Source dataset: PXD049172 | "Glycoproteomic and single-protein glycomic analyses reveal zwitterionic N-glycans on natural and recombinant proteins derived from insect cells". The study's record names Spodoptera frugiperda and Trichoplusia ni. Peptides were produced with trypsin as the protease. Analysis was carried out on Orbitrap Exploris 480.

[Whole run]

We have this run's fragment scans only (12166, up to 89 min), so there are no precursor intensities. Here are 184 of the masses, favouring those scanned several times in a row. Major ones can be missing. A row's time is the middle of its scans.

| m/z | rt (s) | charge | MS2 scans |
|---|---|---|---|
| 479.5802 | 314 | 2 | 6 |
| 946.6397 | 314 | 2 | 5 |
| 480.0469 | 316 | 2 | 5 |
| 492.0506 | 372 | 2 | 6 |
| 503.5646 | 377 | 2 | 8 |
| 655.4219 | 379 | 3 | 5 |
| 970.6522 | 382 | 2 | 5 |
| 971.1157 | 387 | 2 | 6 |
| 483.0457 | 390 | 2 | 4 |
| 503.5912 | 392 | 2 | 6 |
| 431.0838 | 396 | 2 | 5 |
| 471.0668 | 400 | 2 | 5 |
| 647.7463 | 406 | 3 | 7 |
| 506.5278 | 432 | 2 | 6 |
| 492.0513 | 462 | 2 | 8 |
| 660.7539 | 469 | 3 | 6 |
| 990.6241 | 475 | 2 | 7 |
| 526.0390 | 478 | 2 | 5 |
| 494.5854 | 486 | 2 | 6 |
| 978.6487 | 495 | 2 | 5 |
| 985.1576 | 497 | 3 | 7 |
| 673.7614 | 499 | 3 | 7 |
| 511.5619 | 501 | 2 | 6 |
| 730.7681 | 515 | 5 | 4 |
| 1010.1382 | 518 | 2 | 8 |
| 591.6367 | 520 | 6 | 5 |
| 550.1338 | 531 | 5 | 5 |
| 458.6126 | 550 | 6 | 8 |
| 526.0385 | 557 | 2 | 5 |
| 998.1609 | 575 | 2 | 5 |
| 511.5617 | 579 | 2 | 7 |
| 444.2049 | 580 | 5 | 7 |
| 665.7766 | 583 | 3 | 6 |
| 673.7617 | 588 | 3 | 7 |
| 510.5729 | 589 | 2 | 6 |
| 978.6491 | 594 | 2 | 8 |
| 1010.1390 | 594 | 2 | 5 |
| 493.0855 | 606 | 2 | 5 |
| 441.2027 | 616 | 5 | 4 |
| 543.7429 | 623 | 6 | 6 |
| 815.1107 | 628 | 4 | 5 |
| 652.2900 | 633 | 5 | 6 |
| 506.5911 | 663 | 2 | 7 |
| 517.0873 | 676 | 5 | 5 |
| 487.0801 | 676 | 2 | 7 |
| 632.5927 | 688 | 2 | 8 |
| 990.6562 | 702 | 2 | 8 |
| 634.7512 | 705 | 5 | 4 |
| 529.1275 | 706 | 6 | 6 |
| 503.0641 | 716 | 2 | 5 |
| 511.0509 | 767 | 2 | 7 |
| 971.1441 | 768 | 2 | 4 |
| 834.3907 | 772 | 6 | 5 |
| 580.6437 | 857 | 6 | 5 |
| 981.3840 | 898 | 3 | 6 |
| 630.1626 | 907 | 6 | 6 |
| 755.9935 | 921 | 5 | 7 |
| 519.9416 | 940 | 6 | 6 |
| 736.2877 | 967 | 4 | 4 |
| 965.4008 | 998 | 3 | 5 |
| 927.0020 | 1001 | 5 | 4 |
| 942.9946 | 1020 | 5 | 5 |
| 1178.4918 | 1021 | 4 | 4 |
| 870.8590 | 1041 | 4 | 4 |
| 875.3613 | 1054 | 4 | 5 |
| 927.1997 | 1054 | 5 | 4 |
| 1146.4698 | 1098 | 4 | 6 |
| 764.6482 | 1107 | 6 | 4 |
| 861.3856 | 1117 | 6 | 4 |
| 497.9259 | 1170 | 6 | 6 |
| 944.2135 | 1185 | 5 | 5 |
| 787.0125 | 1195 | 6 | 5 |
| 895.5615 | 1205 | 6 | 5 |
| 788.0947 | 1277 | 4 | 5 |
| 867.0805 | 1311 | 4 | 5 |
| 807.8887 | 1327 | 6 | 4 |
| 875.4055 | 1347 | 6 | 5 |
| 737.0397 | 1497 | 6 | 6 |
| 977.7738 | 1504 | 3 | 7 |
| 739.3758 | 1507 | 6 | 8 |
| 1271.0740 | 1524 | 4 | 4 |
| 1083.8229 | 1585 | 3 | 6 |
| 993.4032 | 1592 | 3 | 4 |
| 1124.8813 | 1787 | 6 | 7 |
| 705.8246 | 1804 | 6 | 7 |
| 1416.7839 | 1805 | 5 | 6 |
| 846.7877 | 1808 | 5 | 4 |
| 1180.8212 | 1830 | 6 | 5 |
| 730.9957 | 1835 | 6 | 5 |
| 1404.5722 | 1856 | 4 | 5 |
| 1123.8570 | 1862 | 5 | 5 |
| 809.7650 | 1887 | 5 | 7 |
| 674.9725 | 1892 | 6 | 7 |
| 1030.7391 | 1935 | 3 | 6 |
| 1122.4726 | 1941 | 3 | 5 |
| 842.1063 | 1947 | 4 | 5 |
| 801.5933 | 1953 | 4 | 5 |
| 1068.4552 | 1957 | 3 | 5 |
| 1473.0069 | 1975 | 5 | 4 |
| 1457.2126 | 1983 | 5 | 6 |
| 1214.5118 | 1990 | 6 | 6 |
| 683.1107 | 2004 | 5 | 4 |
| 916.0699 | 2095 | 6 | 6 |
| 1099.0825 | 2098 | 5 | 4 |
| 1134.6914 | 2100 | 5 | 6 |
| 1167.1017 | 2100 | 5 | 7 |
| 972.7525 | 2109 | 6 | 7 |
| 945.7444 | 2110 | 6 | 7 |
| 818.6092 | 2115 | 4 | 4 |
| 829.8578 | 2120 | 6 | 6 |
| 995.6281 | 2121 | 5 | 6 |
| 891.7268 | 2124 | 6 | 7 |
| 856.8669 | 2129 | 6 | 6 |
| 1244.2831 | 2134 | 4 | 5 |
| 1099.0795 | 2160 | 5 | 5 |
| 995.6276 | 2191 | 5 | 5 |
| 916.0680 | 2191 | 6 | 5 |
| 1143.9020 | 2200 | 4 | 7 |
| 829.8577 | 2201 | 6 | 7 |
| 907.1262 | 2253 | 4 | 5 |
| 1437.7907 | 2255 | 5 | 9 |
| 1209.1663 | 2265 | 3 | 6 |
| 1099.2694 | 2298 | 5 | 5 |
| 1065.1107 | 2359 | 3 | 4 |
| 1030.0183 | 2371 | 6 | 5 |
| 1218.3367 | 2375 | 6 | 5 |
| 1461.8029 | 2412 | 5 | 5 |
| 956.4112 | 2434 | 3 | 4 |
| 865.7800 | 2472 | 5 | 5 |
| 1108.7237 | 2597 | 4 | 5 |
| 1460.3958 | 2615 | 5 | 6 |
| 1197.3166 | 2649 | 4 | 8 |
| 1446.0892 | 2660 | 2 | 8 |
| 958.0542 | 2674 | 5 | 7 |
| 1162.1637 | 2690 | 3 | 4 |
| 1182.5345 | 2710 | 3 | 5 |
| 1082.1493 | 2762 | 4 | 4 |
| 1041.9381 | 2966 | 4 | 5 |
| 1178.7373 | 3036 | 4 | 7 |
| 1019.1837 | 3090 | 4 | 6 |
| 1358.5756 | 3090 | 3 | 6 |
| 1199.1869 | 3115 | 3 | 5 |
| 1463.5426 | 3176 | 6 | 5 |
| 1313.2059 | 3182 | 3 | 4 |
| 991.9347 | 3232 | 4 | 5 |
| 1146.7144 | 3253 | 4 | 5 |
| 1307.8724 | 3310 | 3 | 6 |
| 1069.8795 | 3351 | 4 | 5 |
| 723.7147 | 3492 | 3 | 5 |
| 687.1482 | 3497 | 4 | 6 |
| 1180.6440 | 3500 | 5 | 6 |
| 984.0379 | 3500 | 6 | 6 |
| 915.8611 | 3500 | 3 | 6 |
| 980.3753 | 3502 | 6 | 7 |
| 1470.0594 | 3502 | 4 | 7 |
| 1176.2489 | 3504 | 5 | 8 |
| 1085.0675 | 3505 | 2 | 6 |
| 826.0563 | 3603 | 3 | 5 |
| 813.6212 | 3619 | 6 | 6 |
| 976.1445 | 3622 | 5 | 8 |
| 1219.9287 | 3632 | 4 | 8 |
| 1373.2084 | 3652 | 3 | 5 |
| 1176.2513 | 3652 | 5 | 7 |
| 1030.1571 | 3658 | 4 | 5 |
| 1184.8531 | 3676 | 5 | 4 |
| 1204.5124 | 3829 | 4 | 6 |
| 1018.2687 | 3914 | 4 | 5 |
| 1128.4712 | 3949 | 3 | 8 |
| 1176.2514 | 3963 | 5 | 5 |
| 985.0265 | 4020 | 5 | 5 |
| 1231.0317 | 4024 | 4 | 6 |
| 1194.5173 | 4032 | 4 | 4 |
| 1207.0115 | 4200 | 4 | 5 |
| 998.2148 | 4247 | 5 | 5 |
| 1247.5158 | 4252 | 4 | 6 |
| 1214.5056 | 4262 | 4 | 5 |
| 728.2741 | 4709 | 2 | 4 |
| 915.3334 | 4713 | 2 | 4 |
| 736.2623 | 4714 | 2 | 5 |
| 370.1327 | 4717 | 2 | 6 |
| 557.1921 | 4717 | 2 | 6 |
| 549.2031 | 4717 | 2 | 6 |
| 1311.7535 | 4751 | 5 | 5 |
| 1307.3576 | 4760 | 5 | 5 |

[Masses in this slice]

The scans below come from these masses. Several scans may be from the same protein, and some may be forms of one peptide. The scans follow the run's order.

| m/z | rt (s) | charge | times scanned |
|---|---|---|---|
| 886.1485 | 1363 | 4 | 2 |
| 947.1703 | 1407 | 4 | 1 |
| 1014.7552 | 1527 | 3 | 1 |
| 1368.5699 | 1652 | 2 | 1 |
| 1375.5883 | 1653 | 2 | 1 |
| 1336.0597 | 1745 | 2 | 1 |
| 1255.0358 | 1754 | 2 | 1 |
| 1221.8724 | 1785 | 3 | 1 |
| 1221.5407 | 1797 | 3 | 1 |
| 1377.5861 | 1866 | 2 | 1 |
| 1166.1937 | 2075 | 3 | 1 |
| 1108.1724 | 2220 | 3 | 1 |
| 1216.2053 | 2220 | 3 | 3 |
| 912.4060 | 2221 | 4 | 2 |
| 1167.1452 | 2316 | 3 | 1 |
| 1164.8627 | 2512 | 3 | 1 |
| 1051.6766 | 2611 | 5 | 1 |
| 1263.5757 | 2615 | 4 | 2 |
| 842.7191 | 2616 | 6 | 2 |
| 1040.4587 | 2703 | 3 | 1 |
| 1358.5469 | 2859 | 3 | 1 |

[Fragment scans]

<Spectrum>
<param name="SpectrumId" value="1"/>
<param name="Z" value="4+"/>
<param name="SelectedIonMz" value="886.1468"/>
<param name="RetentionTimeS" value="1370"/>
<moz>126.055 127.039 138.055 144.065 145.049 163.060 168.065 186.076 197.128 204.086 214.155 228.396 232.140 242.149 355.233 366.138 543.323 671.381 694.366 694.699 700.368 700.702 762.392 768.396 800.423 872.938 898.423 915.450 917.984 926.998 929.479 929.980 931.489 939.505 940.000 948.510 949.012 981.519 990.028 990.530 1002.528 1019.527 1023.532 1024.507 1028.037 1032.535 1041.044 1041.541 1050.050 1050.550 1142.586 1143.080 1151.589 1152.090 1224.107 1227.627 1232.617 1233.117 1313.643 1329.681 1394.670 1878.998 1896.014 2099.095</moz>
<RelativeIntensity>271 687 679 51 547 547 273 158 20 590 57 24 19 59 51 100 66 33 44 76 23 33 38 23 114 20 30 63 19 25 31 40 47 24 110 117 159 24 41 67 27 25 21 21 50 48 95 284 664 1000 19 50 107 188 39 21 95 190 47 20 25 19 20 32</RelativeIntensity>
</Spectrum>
Explained peaks: none made
Candidates: no confident match

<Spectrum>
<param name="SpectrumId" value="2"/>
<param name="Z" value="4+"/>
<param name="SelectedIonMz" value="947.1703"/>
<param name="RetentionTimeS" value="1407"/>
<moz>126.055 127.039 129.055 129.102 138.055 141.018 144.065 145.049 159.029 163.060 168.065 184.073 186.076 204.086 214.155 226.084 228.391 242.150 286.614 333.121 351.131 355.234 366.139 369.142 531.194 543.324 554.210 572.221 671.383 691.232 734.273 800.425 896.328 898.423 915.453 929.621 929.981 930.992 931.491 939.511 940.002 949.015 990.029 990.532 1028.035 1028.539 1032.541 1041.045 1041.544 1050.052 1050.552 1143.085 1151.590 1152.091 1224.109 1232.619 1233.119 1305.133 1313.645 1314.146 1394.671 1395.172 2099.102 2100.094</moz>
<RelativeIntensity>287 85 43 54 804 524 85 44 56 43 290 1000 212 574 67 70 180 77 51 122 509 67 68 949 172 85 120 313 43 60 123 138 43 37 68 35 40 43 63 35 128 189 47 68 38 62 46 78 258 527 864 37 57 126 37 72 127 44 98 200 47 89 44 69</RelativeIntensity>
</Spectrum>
Explained peaks: none made
Candidates: no reliable match

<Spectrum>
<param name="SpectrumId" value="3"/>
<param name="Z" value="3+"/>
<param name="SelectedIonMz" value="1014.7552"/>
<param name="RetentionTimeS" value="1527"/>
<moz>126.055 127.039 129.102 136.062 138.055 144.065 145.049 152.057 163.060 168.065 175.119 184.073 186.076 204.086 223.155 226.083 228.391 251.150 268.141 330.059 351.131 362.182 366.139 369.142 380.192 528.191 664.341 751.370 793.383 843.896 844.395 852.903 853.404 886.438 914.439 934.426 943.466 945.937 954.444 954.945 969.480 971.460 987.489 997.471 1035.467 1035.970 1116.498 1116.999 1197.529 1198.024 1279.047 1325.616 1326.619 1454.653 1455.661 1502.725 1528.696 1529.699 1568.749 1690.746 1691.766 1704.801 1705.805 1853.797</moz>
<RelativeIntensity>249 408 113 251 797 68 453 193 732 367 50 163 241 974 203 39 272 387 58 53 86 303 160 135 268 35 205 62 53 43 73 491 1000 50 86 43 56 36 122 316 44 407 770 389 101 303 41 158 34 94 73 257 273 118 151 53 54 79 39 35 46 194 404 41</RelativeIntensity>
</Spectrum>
Explained peaks:
175.119 y1 +R
251.150 b2 +HL
380.192 b3 +E
362.182 b3-H2O
223.155 a2
138.055 oxonium HexNAc fragment
144.065 oxonium HexNAc fragment
168.065 oxonium HexNAc-2H2O
186.076 oxonium HexNAc-H2O
204.086 oxonium HexNAc
366.139 oxonium HexHexNAc
528.191 oxonium Hex2HexNAc
751.370 Y0++
852.903 Y1++
954.444 Y2++
1035.467 Y3++
1116.498 Y4++
1197.529 Y5++
1704.801 Y1
853.404 Y1++ iso1
1198.024 Y5++ iso1
Candidates:
- HLEPGTAC(cam)N(HexNAc2Hex7)VTFR - 0.90
Source protein: Protein unzipped (LOC118273744, A0A2H1V3V6)

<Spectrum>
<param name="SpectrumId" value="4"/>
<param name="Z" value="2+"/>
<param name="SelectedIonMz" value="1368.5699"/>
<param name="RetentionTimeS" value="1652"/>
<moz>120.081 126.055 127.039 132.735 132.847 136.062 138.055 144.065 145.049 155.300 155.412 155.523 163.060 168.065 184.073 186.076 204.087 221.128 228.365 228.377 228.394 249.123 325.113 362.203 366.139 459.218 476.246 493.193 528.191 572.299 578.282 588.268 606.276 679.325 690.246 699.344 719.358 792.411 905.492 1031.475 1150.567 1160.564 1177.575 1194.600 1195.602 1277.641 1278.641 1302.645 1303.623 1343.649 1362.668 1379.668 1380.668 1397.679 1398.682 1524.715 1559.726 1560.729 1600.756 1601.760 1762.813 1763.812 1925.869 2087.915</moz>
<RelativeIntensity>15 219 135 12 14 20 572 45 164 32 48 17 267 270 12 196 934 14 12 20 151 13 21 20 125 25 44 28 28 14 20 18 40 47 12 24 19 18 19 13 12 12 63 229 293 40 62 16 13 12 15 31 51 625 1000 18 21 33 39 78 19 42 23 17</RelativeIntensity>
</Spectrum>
Explained peaks:
362.203 y3 +NTK
476.246 y4 +N
249.123 b2 +FT
493.193 b4 +ED
606.276 b5 +L
719.358 b6 +I
459.218 y4-NH3
572.299 y5-NH3
588.268 b5-H2O
1031.475 b9-NH3
221.128 a2
578.282 a5
138.055 oxonium HexNAc fragment
144.065 oxonium HexNAc fragment
168.065 oxonium HexNAc-2H2O
186.076 oxonium HexNAc-H2O
204.087 oxonium HexNAc
366.139 oxonium HexHexNAc
528.191 oxonium Hex2HexNAc
699.344 Y1++
1194.600 Y0
1397.679 Y1
1600.756 Y2
1762.813 Y3
120.081 F immonium
1195.602 Y0 iso1
1398.682 Y1 iso1
1601.760 Y2 iso1
1763.812 Y3 iso1
Candidates:
- FTEDLIN(HexNAc2Hex7)NTK via the M+1 peak - 0.90
Source protein: SFRICE_018658 (SFRICE_018658, A0A2H1WDY9)

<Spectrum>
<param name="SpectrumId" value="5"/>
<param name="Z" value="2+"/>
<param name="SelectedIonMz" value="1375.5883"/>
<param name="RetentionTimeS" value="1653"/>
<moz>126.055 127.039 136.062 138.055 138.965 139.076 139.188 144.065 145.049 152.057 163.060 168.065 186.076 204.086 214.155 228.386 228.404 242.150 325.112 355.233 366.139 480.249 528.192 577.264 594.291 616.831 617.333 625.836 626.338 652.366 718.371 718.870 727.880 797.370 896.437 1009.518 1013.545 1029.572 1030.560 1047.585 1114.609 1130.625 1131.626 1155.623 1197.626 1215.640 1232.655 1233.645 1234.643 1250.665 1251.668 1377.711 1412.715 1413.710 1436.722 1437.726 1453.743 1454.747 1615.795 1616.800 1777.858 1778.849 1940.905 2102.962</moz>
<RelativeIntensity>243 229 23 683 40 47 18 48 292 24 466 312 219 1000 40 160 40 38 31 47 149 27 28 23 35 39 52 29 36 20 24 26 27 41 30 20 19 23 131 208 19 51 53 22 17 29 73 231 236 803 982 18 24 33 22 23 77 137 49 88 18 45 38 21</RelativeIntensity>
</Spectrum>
Explained peaks:
480.249 y4
594.291 y5 +N
242.150 b2 +QL
355.233 b3 +L
577.264 y5-NH3
652.366 b6-NH3
214.155 a2
138.055 oxonium HexNAc fragment
144.065 oxonium HexNAc fragment
168.065 oxonium HexNAc-2H2O
186.076 oxonium HexNAc-H2O
204.086 oxonium HexNAc
366.139 oxonium HexHexNAc
528.192 oxonium Hex2HexNAc
625.836 Y1++
1047.585 Y0
1250.665 Y1
1453.743 Y2
1615.795 Y3
1777.858 Y4
626.338 Y1++ iso1
1251.668 Y1 iso1
1616.800 Y3 iso1
Candidates:
- QLLVN(HexNAc2Hex8)TTMK - 0.90
Source protein: alpha-glucosidase (LOC118275538, A0A9R0EUG7)

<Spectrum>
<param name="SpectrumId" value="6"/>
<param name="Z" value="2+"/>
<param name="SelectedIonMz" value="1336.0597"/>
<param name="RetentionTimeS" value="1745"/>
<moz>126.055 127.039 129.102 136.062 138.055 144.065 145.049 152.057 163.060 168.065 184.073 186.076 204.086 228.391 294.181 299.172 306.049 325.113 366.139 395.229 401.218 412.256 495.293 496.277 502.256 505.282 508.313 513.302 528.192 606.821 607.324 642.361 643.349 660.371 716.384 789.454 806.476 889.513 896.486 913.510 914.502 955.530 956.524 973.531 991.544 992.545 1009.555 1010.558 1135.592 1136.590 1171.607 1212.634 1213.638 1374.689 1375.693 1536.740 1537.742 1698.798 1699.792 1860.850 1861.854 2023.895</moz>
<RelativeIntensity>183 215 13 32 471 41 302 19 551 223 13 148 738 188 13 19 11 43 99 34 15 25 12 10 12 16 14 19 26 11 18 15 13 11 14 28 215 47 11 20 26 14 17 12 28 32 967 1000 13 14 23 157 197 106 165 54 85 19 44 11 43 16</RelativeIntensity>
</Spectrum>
Explained peaks:
294.181 y2 +FK
395.229 y3 +T
508.313 y4 +L
299.172 b3 +LAN
412.256 b4 +L
513.302 b5 +T
660.371 b6 +F
129.102 y1-H2O
495.293 b5-H2O
496.277 b5-NH3
642.361 b6-H2O
643.349 b6-NH3
138.055 oxonium HexNAc fragment
144.065 oxonium HexNAc fragment
168.065 oxonium HexNAc-2H2O
186.076 oxonium HexNAc-H2O
204.086 oxonium HexNAc
366.139 oxonium HexHexNAc
505.282 Y1++
528.192 oxonium Hex2HexNAc
606.821 Y2++
806.476 Y0
1009.555 Y1
1212.634 Y2
1374.689 Y3
1536.740 Y4
1698.798 Y5
1010.558 Y1 iso1
1213.638 Y2 iso1
1375.693 Y3 iso1
1537.742 Y4 iso1
Candidates:
- LAN(HexNAc2Hex9)LTFK - 0.90
Source protein: SFRICE_018658 (SFRICE_018658, A0A2H1WDY9)

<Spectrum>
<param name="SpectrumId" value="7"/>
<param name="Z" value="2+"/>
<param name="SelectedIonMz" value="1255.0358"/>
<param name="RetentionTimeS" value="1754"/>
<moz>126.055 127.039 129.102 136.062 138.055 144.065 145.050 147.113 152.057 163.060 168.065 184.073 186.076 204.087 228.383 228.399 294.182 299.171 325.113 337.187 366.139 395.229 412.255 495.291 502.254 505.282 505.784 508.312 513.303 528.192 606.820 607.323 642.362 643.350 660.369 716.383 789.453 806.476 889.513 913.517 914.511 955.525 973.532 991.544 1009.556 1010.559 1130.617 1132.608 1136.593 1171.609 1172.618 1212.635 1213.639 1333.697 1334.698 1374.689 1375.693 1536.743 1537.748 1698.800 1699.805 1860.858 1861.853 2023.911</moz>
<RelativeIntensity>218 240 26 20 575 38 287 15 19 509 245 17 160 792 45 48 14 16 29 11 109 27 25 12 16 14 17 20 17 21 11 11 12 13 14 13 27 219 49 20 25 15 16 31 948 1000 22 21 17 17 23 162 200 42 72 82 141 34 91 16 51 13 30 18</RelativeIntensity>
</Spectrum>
Explained peaks:
147.113 y1 +K
294.182 y2 +F
395.229 y3 +T
508.312 y4 +L
299.171 b3 +LAN
412.255 b4 +L
513.303 b5 +T
660.369 b6 +F
129.102 y1-H2O
495.291 b5-H2O
642.362 b6-H2O
643.350 b6-NH3
138.055 oxonium HexNAc fragment
144.065 oxonium HexNAc fragment
168.065 oxonium HexNAc-2H2O
186.076 oxonium HexNAc-H2O
204.087 oxonium HexNAc
366.139 oxonium HexHexNAc
505.282 Y1++
528.192 oxonium Hex2HexNAc
606.820 Y2++
806.476 Y0
1009.556 Y1
1212.635 Y2
1374.689 Y3
1536.743 Y4
1698.800 Y5
505.784 Y1++ iso1
607.323 Y2++ iso1
1010.559 Y1 iso1
1213.639 Y2 iso1
Candidates:
- LAN(HexNAc2Hex8)LTFK - 0.90
Source protein: SFRICE_018658 (SFRICE_018658, A0A2H1WDY9)

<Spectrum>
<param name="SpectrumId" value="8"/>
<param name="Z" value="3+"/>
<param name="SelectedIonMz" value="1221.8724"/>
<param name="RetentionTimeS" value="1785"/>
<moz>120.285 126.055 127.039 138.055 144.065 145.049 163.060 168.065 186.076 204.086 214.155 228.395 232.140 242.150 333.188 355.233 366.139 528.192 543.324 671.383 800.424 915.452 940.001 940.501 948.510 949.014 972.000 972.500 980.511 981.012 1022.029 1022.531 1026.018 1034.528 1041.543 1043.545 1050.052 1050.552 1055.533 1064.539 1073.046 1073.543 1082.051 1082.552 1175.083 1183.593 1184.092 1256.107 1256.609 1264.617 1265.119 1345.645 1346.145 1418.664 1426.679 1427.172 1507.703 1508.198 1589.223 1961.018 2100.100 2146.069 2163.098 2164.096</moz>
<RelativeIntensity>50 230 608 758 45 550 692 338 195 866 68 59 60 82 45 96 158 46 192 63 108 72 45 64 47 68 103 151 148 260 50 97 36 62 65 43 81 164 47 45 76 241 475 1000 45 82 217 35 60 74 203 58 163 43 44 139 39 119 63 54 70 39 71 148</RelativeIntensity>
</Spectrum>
Explained peaks:
232.140 y2 +GR
333.188 y3 +T
543.324 y5 +PL
671.383 y6 +Q
800.424 y7 +E
915.452 y8 +D
1043.545 y9 +K
242.150 b2 +QL
355.233 b3 +L
214.155 a2
138.055 oxonium HexNAc fragment
144.065 oxonium HexNAc fragment
168.065 oxonium HexNAc-2H2O
186.076 oxonium HexNAc-H2O
204.086 oxonium HexNAc
366.139 oxonium HexHexNAc
528.192 oxonium Hex2HexNAc
980.511 Y0++
1082.051 Y1++
1183.593 Y2++
1264.617 Y3++
1345.645 Y4++
1426.679 Y5++
2163.098 Y1
981.012 Y0++ iso1
1082.552 Y1++ iso1
1184.092 Y2++ iso1
1265.119 Y3++ iso1
1346.145 Y4++ iso1
1427.172 Y5++ iso1
2164.096 Y1 iso1
Candidates:
- QLLVN(HexNAc2Hex8)TTM(ox)KDEQPLTGR via the M+1 peak - 0.90
Source protein: alpha-glucosidase (LOC118275538, A0A9R0EUG7)

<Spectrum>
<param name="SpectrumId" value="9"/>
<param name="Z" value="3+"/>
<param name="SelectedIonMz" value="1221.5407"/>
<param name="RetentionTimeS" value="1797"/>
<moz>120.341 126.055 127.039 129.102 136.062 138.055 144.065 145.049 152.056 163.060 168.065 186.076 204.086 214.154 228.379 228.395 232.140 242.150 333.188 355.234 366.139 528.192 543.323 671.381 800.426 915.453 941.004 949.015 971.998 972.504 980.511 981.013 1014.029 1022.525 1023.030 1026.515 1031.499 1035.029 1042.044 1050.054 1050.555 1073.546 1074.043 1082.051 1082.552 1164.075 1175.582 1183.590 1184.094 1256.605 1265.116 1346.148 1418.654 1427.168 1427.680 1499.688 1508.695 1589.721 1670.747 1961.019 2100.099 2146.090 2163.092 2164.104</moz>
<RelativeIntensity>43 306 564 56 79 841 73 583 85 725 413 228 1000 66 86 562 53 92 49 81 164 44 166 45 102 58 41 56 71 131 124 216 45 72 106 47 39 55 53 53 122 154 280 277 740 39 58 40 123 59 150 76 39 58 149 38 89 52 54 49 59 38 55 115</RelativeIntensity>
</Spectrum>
Explained peaks:
232.140 y2 +GR
333.188 y3 +T
543.323 y5 +PL
671.381 y6 +Q
800.426 y7 +E
915.453 y8 +D
242.150 b2 +QL
355.234 b3 +L
1026.515 y9-NH3
214.154 a2
138.055 oxonium HexNAc fragment
144.065 oxonium HexNAc fragment
168.065 oxonium HexNAc-2H2O
186.076 oxonium HexNAc-H2O
204.086 oxonium HexNAc
366.139 oxonium HexHexNAc
528.192 oxonium Hex2HexNAc
980.511 Y0++
1082.051 Y1++
1183.590 Y2++
2163.092 Y1
981.013 Y0++ iso1
2164.104 Y1 iso1
Candidates:
- QLLVN(HexNAc2Hex8)TTM(ox)KDEQPLTGR - 0.90
Source protein: alpha-glucosidase (LOC118275538, A0A9R0EUG7)

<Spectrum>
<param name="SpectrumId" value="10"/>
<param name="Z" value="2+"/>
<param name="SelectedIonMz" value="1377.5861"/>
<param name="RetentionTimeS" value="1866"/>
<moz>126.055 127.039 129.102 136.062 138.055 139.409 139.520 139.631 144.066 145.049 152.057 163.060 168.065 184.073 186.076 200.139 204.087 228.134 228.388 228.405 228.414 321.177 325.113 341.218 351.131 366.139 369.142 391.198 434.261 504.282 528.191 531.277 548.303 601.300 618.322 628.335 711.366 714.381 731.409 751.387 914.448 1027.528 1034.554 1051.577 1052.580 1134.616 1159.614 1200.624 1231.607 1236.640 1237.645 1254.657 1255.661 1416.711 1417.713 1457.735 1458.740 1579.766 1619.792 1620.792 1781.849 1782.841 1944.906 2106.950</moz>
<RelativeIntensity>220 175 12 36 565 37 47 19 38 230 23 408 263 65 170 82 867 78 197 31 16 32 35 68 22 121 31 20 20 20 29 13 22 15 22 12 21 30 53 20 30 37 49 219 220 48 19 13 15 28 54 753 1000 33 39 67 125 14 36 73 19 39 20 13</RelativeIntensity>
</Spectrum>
Explained peaks:
321.177 y3 +SSK
434.261 y4 +I
548.303 y5 +N
711.366 y6 +Y
228.134 b2 +NI
341.218 b3 +L
504.282 b4 +Y
618.322 b5 +N
731.409 b6 +I
129.102 y1-H2O
531.277 y5-NH3
601.300 b5-NH3
714.381 b6-NH3
200.139 a2
138.055 oxonium HexNAc fragment
144.066 oxonium HexNAc fragment
168.065 oxonium HexNAc-2H2O
186.076 oxonium HexNAc-H2O
204.087 oxonium HexNAc
366.139 oxonium HexHexNAc
528.191 oxonium Hex2HexNAc
1051.577 Y0
1254.657 Y1
1457.735 Y2
1619.792 Y3
1781.849 Y4
391.198 int. LYN
1052.580 Y0 iso1
1255.661 Y1 iso1
1782.841 Y4 iso1
Candidates:
- NILYN(HexNAc2Hex8)ISSK - 0.90
Source protein: SFRICE_018658 (SFRICE_018658, A0A2H1WDY9)

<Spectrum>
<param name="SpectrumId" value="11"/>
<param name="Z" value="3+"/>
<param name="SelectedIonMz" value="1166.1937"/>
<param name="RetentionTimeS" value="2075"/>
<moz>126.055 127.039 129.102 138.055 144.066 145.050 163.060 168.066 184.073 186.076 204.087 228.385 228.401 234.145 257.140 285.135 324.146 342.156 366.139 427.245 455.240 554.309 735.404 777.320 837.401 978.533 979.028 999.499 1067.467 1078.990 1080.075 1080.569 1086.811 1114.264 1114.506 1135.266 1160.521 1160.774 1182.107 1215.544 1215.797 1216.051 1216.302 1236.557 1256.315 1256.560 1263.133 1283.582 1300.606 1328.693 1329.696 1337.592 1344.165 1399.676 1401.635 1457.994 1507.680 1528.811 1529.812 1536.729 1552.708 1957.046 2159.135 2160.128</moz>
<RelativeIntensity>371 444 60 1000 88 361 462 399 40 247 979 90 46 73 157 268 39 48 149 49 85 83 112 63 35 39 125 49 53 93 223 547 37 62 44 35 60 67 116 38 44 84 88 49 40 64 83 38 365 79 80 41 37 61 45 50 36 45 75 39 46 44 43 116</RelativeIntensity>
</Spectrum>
Explained peaks: none made
Candidates: unknown

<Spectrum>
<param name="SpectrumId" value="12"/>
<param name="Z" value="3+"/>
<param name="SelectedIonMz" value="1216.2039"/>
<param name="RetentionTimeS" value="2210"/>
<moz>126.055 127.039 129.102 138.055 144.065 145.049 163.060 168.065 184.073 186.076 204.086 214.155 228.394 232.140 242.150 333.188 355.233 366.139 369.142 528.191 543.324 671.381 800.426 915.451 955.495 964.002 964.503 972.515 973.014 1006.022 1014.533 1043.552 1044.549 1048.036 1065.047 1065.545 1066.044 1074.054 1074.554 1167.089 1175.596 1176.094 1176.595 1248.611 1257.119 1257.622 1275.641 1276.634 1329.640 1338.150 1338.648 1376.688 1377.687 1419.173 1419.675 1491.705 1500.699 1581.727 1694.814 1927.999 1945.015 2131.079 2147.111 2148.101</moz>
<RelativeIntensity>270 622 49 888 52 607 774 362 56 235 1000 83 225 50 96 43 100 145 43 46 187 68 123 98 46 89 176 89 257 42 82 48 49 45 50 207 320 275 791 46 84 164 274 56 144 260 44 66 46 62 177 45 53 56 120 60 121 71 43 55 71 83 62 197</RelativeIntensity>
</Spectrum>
Explained peaks:
232.140 y2 +GR
333.188 y3 +T
543.324 y5 +PL
671.381 y6 +Q
800.426 y7 +E
915.451 y8 +D
1043.552 y9 +K
1275.641 y11 +TM
1376.688 y12 +T
242.150 b2 +QL
355.233 b3 +L
1257.622 y11-H2O
214.155 a2
138.055 oxonium HexNAc fragment
144.065 oxonium HexNAc fragment
168.065 oxonium HexNAc-2H2O
186.076 oxonium HexNAc-H2O
204.086 oxonium HexNAc
366.139 oxonium HexHexNAc
528.191 oxonium Hex2HexNAc
972.515 Y0++
1074.054 Y1++
1175.596 Y2++
2147.111 Y1
1044.549 y9 iso1
1176.094 Y2++ iso1
1176.595 Y2++ iso2
1276.634 y11 iso1
1377.687 y12 iso1
Candidates:
- QLLVN(HexNAc2Hex8)TTMKDEQPLTGR - 0.90
Source protein: alpha-glucosidase (LOC118275538, A0A9R0EUG7)

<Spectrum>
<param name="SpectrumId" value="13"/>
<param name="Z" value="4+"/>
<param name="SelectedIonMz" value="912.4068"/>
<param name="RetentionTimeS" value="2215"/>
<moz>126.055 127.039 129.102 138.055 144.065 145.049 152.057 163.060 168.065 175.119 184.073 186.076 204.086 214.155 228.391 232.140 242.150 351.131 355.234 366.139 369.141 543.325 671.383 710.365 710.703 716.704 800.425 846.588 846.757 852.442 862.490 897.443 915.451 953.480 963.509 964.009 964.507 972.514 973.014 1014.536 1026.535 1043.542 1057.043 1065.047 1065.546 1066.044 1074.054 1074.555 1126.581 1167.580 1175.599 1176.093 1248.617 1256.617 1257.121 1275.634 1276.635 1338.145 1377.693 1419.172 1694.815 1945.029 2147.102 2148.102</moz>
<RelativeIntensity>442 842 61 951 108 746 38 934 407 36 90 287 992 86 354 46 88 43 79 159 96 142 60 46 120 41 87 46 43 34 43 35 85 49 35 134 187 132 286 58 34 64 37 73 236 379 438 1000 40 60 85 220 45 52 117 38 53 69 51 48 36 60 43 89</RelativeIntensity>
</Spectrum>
Explained peaks:
175.119 y1 +R
232.140 y2 +G
543.325 y5 +PLT
671.383 y6 +Q
800.425 y7 +E
915.451 y8 +D
1043.542 y9 +K
1275.634 y11 +TM
242.150 b2 +QL
355.234 b3 +L
897.443 y8-H2O
1126.581 b10-H2O
1256.617 b11-NH3
214.155 a2
138.055 oxonium HexNAc fragment
144.065 oxonium HexNAc fragment
168.065 oxonium HexNAc-2H2O
186.076 oxonium HexNAc-H2O
204.086 oxonium HexNAc
366.139 oxonium HexHexNAc
972.514 Y0++
1074.054 Y1++
1175.599 Y2++
2147.102 Y1
973.014 Y0++ iso1
1074.555 Y1++ iso1
1176.093 Y2++ iso1
1276.635 y11 iso1
2148.102 Y1 iso1
Candidates:
- QLLVN(HexNAc2Hex8)TTMKDEQPLTGR - 0.90
Source protein: alpha-glucosidase (LOC118275538, A0A9R0EUG7)

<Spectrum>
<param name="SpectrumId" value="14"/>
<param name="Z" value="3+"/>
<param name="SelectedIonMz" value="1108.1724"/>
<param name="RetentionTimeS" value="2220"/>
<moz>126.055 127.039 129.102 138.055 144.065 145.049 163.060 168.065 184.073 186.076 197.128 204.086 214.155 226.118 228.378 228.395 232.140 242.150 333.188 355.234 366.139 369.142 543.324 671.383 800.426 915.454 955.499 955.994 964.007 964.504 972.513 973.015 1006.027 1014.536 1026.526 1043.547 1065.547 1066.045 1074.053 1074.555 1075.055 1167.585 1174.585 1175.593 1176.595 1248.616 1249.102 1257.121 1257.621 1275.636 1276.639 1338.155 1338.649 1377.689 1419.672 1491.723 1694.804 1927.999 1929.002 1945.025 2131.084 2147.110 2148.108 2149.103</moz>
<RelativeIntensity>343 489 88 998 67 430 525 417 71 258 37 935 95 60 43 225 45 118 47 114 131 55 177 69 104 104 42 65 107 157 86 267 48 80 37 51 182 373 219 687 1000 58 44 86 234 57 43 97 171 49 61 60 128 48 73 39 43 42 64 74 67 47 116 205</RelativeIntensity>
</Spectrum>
Explained peaks:
232.140 y2 +GR
333.188 y3 +T
543.324 y5 +PL
671.383 y6 +Q
800.426 y7 +E
915.454 y8 +D
1043.547 y9 +K
1174.585 y10 +M
1275.636 y11 +T
242.150 b2 +QL
355.234 b3 +L
1026.526 y9-NH3
1257.621 y11-H2O
214.155 a2
138.055 oxonium HexNAc fragment
144.065 oxonium HexNAc fragment
168.065 oxonium HexNAc-2H2O
186.076 oxonium HexNAc-H2O
204.086 oxonium HexNAc
366.139 oxonium HexHexNAc
972.513 Y0++
1074.053 Y1++
1175.593 Y2++
2147.110 Y1
1276.639 y11 iso1
2148.108 Y1 iso1
2149.103 Y1 iso2
Candidates:
- QLLVN(HexNAc2Hex6)TTMKDEQPLTGR - 0.90
Source protein: alpha-glucosidase (LOC118275538, A0A9R0EUG7)

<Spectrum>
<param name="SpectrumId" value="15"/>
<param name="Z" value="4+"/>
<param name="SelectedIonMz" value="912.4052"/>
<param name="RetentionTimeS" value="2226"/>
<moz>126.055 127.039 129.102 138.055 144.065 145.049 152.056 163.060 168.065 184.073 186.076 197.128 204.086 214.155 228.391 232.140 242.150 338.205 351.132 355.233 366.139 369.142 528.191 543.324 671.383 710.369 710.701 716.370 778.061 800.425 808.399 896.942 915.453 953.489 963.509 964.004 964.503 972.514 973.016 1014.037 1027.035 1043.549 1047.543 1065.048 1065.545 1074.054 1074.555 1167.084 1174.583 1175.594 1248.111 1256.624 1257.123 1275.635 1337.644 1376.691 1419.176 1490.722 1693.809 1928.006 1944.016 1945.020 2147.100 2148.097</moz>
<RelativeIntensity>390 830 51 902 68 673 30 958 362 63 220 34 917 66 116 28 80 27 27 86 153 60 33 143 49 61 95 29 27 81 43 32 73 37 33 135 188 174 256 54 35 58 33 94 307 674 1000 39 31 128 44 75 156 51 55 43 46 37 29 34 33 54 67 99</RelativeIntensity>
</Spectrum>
Explained peaks:
232.140 y2 +GR
543.324 y5 +PLT
671.383 y6 +Q
800.425 y7 +E
915.453 y8 +D
1043.549 y9 +K
1174.583 y10 +M
1275.635 y11 +T
1376.691 y12 +T
1490.722 y13 +N
242.150 b2 +QL
355.233 b3 +L
338.205 b3-NH3
1256.624 b11-NH3
214.155 a2
138.055 oxonium HexNAc fragment
144.065 oxonium HexNAc fragment
168.065 oxonium HexNAc-2H2O
186.076 oxonium HexNAc-H2O
204.086 oxonium HexNAc
366.139 oxonium HexHexNAc
528.191 oxonium Hex2HexNAc
716.370 Y1+++
972.514 Y0++
1074.054 Y1++
1175.594 Y2++
1337.644 Y4++
1944.016 Y0
2147.100 Y1
973.016 Y0++ iso1
1074.555 Y1++ iso1
1945.020 Y0 iso1
2148.097 Y1 iso1
Candidates:
- QLLVN(HexNAc2Hex8)TTMKDEQPLTGR - 0.90
Source protein: alpha-glucosidase (LOC118275538, A0A9R0EUG7)

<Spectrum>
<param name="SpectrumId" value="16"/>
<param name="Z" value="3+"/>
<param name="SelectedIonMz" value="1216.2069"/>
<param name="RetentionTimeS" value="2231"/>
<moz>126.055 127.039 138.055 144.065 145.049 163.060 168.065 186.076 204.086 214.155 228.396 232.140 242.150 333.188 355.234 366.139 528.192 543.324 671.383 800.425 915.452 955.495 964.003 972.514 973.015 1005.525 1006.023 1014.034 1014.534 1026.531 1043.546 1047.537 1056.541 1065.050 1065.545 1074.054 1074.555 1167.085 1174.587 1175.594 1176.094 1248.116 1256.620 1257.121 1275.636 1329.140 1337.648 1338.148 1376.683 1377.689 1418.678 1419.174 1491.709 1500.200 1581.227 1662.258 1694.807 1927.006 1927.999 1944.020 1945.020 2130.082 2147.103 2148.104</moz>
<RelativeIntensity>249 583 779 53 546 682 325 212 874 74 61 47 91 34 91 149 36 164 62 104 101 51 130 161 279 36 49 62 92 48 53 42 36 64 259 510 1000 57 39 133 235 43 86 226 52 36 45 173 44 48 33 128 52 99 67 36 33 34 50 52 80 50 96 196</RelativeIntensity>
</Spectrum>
Explained peaks:
232.140 y2 +GR
333.188 y3 +T
543.324 y5 +PL
671.383 y6 +Q
800.425 y7 +E
915.452 y8 +D
1043.546 y9 +K
1174.587 y10 +M
1275.636 y11 +T
1376.683 y12 +T
242.150 b2 +QL
355.234 b3 +L
1256.620 b11-NH3
214.155 a2
138.055 oxonium HexNAc fragment
144.065 oxonium HexNAc fragment
168.065 oxonium HexNAc-2H2O
186.076 oxonium HexNAc-H2O
204.086 oxonium HexNAc
366.139 oxonium HexHexNAc
528.192 oxonium Hex2HexNAc
972.514 Y0++
1074.054 Y1++
1175.594 Y2++
1337.648 Y4++
1418.678 Y5++
1944.020 Y0
2147.103 Y1
973.015 Y0++ iso1
1074.555 Y1++ iso1
1176.094 Y2++ iso1
1377.689 y12 iso1
1945.020 Y0 iso1
2148.104 Y1 iso1
Candidates:
- QLLVN(HexNAc2Hex8)TTMKDEQPLTGR - 0.90
Source protein: alpha-glucosidase (LOC118275538, A0A9R0EUG7)

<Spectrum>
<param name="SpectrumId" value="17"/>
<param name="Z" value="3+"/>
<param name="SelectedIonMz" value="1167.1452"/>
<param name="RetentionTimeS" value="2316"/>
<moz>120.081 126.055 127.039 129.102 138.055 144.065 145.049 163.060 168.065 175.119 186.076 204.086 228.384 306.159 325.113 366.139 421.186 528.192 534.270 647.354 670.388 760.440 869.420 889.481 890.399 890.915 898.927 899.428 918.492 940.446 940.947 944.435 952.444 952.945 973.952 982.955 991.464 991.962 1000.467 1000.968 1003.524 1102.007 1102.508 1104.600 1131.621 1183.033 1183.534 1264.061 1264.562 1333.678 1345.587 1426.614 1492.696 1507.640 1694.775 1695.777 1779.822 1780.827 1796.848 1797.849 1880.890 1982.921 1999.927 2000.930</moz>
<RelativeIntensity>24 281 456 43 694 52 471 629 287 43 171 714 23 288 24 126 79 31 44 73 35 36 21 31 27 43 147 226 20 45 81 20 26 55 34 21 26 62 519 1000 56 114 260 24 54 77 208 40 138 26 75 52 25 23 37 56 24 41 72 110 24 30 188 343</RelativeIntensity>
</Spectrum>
Explained peaks:
175.119 y1 +R
306.159 y2 +M
421.186 y3 +D
534.270 y4 +I
647.354 y5 +L
760.440 y6 +I
889.481 y7 +E
1003.524 y8 +N
1131.621 y9 +K
1333.678 y11 +SD
138.055 oxonium HexNAc fragment
144.065 oxonium HexNAc fragment
168.065 oxonium HexNAc-2H2O
186.076 oxonium HexNAc-H2O
204.086 oxonium HexNAc
366.139 oxonium HexHexNAc
528.192 oxonium Hex2HexNAc
898.927 Y0++
1000.467 Y1++
1102.007 Y2++
1183.033 Y3++
1264.061 Y4++
1796.848 Y0
1999.927 Y1
120.081 F immonium
899.428 Y0++ iso1
1000.968 Y1++ iso1
1102.508 Y2++ iso1
1183.534 Y3++ iso1
1797.849 Y0 iso1
2000.930 Y1 iso1
Candidates:
- FDN(HexNAc2Hex8)SSDKNEILIDMR - 0.90
Source protein: SFRICE_018658 (SFRICE_018658, A0A2H1WDY9)

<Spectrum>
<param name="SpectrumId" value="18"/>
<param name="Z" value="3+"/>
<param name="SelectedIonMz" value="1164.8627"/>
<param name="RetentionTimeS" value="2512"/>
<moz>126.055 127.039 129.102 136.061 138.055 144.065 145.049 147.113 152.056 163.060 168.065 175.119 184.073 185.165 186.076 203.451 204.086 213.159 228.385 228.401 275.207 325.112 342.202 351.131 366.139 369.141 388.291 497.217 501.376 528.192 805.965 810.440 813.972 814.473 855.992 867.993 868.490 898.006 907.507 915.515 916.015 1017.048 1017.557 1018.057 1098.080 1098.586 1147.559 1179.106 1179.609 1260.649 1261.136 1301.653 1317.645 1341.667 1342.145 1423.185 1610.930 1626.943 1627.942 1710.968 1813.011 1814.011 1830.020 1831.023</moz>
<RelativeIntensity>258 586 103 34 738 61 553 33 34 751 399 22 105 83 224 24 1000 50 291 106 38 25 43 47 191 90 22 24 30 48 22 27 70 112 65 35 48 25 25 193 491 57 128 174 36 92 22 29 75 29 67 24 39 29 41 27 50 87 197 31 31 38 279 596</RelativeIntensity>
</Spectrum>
Explained peaks:
147.113 y1 +K
275.207 y2 +K
388.291 y3 +L
501.376 y4 +L
213.159 b2 +VI
342.202 b3 +E
129.102 y1-H2O
185.165 a2
138.055 oxonium HexNAc fragment
144.065 oxonium HexNAc fragment
168.065 oxonium HexNAc-2H2O
186.076 oxonium HexNAc-H2O
204.086 oxonium HexNAc
366.139 oxonium HexHexNAc
528.192 oxonium Hex2HexNAc
813.972 Y0++
915.515 Y1++
1017.048 Y2++
1098.080 Y3++
1179.106 Y4++
1626.943 Y0
1830.020 Y1
814.473 Y0++ iso1
916.015 Y1++ iso1
1017.557 Y2++ iso1
1018.057 Y2++ iso2
1098.586 Y3++ iso1
1179.609 Y4++ iso1
1627.942 Y0 iso1
1831.023 Y1 iso1
Candidates:
- VIELDN(HexNAc2Hex9)NTNILLKK via the M+1 peak - 0.90
Source protein: SFRICE_018658 (SFRICE_018658, A0A2H1WDY9)

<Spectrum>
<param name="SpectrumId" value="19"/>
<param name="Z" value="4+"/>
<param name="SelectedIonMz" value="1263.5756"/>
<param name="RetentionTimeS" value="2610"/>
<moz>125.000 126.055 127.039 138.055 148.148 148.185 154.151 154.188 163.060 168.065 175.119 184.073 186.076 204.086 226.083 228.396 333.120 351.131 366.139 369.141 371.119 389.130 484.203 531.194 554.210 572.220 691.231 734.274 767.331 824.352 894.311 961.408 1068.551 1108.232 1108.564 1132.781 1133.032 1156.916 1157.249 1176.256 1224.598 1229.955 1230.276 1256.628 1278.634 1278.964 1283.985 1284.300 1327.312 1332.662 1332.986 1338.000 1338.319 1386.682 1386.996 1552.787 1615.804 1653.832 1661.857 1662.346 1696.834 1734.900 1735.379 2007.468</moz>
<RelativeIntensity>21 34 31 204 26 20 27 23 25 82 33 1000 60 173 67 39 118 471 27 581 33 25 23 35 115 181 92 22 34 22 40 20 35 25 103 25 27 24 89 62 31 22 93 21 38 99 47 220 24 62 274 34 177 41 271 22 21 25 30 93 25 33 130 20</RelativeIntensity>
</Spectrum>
Explained peaks: none made
Candidates: unknown

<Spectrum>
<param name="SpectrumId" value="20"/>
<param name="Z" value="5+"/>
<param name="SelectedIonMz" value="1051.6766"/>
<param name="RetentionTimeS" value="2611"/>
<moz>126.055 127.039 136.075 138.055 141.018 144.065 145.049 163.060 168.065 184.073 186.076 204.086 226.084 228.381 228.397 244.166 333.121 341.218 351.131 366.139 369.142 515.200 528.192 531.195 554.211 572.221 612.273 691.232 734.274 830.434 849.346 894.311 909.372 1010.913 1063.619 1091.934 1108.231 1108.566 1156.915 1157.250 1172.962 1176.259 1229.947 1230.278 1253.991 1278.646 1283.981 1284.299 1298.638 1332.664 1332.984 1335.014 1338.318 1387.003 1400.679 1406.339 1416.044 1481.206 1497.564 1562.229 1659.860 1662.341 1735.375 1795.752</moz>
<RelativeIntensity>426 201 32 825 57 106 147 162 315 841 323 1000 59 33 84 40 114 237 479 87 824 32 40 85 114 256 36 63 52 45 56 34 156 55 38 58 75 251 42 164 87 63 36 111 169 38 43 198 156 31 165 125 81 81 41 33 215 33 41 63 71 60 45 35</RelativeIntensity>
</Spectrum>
Explained peaks: none made
Candidates: no peptide assigned

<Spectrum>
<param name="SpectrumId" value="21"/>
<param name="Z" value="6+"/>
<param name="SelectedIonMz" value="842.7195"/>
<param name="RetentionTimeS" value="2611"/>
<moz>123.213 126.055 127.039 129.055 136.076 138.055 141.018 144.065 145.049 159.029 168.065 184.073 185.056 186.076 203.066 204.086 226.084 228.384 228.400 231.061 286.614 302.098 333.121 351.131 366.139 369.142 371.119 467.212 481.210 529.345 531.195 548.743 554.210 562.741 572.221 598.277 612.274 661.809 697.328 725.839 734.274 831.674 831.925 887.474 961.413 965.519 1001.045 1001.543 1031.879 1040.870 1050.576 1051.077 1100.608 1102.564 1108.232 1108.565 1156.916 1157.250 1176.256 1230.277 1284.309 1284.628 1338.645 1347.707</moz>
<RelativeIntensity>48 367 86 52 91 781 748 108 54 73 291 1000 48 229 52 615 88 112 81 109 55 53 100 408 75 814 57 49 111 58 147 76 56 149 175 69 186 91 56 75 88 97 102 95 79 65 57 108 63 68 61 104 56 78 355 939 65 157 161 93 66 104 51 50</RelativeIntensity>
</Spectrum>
Explained peaks:
529.345 y5
231.061 b2 +DD
302.098 b3 +A
961.413 b9
481.210 b9++
562.741 b10++ +Y
612.274 b11++ +V
661.809 b12++ +V
697.328 b13++ +A
725.839 b14++ +G
371.119 b4-H2O
203.066 a2
138.055 oxonium HexNAc fragment
144.065 oxonium HexNAc fragment
168.065 oxonium HexNAc-2H2O
186.076 oxonium HexNAc-H2O
204.086 oxonium HexNAc
366.139 oxonium HexHexNAc
1108.232 Y1+++
1156.916 Y1+Fuc+++
136.076 Y immonium
1108.565 Y1+++ iso1
1157.250 Y1+Fuc+++ iso1
Candidates:
- DDASIQHGHYVVAGVPARN(HexNAc4Hex6Fuc1)SSTNTLLAVAR via the M+1 peak - 0.90
Source protein: alpha-glucosidase (LOC118275538, A0A9R0EUG7)

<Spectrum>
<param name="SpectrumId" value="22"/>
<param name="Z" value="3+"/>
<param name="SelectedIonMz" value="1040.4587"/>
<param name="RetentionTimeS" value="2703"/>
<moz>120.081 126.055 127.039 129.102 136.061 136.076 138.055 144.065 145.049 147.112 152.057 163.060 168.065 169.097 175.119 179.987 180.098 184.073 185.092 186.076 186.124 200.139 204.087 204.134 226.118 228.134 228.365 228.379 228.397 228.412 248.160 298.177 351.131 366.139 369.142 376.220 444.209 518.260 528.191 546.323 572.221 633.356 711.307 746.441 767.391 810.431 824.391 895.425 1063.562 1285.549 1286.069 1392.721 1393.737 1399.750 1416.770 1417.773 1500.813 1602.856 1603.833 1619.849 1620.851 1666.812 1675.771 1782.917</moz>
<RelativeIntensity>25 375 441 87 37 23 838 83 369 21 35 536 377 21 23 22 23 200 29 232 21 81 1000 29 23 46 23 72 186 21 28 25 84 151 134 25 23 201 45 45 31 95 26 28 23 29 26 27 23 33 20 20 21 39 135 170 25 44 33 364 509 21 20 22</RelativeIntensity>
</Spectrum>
Explained peaks:
147.112 y1 +K
248.160 y2 +T
376.220 y3 +Q
546.323 y5 +GI
633.356 y6 +S
746.441 y7 +L
228.134 b2 +NL
444.209 b4 +DT
129.102 y1-H2O
180.098 y3-NH3++
767.391 b7-NH3
200.139 a2
138.055 oxonium HexNAc fragment
144.065 oxonium HexNAc fragment
168.065 oxonium HexNAc-2H2O
186.076 oxonium HexNAc-H2O
204.087 oxonium HexNAc
366.139 oxonium HexHexNAc
528.191 oxonium Hex2HexNAc
810.431 Y1++
1416.770 Y0
1619.849 Y1
1417.773 Y0 iso1
1620.851 Y1 iso1
Candidates:
- NLDTLN(HexNAc2Hex8)LSGIQTK - 0.90
Source protein: SFRICE_018658 (SFRICE_018658, A0A2H1WDY9)

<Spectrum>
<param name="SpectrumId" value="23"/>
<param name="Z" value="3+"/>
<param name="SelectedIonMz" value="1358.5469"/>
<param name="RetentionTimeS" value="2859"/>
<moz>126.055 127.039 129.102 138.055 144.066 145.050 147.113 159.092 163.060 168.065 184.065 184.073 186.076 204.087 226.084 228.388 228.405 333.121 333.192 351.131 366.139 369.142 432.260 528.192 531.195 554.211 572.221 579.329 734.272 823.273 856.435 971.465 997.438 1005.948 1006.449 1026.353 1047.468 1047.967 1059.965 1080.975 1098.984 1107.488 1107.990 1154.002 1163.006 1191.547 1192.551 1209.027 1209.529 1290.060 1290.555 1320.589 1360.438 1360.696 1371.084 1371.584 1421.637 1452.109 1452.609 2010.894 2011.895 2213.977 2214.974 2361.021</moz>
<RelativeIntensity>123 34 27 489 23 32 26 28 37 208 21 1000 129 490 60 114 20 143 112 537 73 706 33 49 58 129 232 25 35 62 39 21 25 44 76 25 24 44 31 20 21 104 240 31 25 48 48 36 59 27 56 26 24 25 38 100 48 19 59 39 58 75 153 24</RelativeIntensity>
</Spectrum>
Explained peaks:
147.113 y1 +K
333.192 y2 +W
432.260 y3 +V
579.329 y4 +F
856.435 y6 +NY
971.465 y7 +D
1191.547 y9 +GY
1320.589 y10 +E
1421.637 y11 +T
129.102 y1-H2O
138.055 oxonium HexNAc fragment
144.066 oxonium HexNAc fragment
168.065 oxonium HexNAc-2H2O
186.076 oxonium HexNAc-H2O
204.087 oxonium HexNAc
366.139 oxonium HexHexNAc
528.192 oxonium Hex2HexNAc
1005.948 Y0++
1107.488 Y1++
1209.027 Y2++
1290.060 Y3++
1371.084 Y4++
1452.109 Y5++
2010.894 Y0
2213.977 Y1
159.092 W immonium
1006.449 Y0++ iso1
1107.990 Y1++ iso1
1192.551 y9 iso1
1209.529 Y2++ iso1
1290.555 Y3++ iso1
1371.584 Y4++ iso1
1452.609 Y5++ iso1
2011.895 Y0 iso1
2214.974 Y1 iso1
Candidates:
- MSENKTEGYDNYFVWK, glycosylated (about 2061 Da of glycan, composition uncertain), taking the precursor as the M+2 isotope peak - 0.90
Source protein: alpha-glucosidase (LOC118275538, A0A9R0EUG7)

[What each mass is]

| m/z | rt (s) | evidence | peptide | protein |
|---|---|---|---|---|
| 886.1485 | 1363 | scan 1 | no label | - |
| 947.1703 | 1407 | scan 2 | no label | - |
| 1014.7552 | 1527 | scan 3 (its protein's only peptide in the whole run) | HLEPGTAC(cam)N(HexNAc2Hex7)VTFR | Protein unzipped (A0A2H1V3V6) (rests on one peptide) |
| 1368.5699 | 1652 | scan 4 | FTEDLIN(HexNAc2Hex7)NTK via the M+1 peak | SFRICE_018658 (A0A2H1WDY9) |
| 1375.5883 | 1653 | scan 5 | QLLVN(HexNAc2Hex8)TTMK | alpha-glucosidase (A0A9R0EUG7) |
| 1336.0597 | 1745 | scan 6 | LAN(HexNAc2Hex9)LTFK | SFRICE_018658 (A0A2H1WDY9) |
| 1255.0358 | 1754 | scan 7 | LAN(HexNAc2Hex8)LTFK | SFRICE_018658 (A0A2H1WDY9) |
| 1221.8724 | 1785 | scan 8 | QLLVN(HexNAc2Hex8)TTM(ox)KDEQPLTGR via the M+1 peak | alpha-glucosidase (A0A9R0EUG7) |
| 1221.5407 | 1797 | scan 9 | QLLVN(HexNAc2Hex8)TTM(ox)KDEQPLTGR | alpha-glucosidase (A0A9R0EUG7) |
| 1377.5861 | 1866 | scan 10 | NILYN(HexNAc2Hex8)ISSK | SFRICE_018658 (A0A2H1WDY9) |
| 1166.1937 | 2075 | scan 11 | no label | - |
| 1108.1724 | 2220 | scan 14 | QLLVN(HexNAc2Hex6)TTMKDEQPLTGR | alpha-glucosidase (A0A9R0EUG7) |
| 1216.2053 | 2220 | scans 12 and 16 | QLLVN(HexNAc2Hex8)TTMKDEQPLTGR | alpha-glucosidase (A0A9R0EUG7) |
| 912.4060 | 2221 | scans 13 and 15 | QLLVN(HexNAc2Hex8)TTMKDEQPLTGR | alpha-glucosidase (A0A9R0EUG7) |
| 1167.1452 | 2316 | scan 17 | FDN(HexNAc2Hex8)SSDKNEILIDMR | SFRICE_018658 (A0A2H1WDY9) |
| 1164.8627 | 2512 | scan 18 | VIELDN(HexNAc2Hex9)NTNILLKK via the M+1 peak | SFRICE_018658 (A0A2H1WDY9) |
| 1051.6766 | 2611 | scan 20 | no label | - |
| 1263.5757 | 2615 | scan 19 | no label | - |
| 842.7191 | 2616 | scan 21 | DDASIQHGHYVVAGVPARN(HexNAc4Hex6Fuc1)SSTNTLLAVAR via the M+1 peak | alpha-glucosidase (A0A9R0EUG7) |
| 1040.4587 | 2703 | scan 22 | NLDTLN(HexNAc2Hex8)LSGIQTK | SFRICE_018658 (A0A2H1WDY9) |
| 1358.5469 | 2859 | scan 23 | MSENKTEGYDNYFVWK with an N-glycan of about 2061 Da, composition not settled, taking the precursor as the M+2 isotope peak | alpha-glucosidase (A0A9R0EUG7) |

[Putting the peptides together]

- Scans 4, 6, 7, 10, 17, 18 and 22: 6 peptides of SFRICE_018658 (SFRICE_018658, A0A2H1WDY9). These scans cover residues 1457-1479, 1693-1716 and 1748-1768 of its 1906 residues.
- Scans 5, 8, 9, 12, 13, 14, 15, 16, 21 and 23: 4 peptides of alpha-glucosidase (LOC118275538, A0A9R0EUG7). These scans cover residues 240-255, 335-351 and 504-533 of its 612 residues.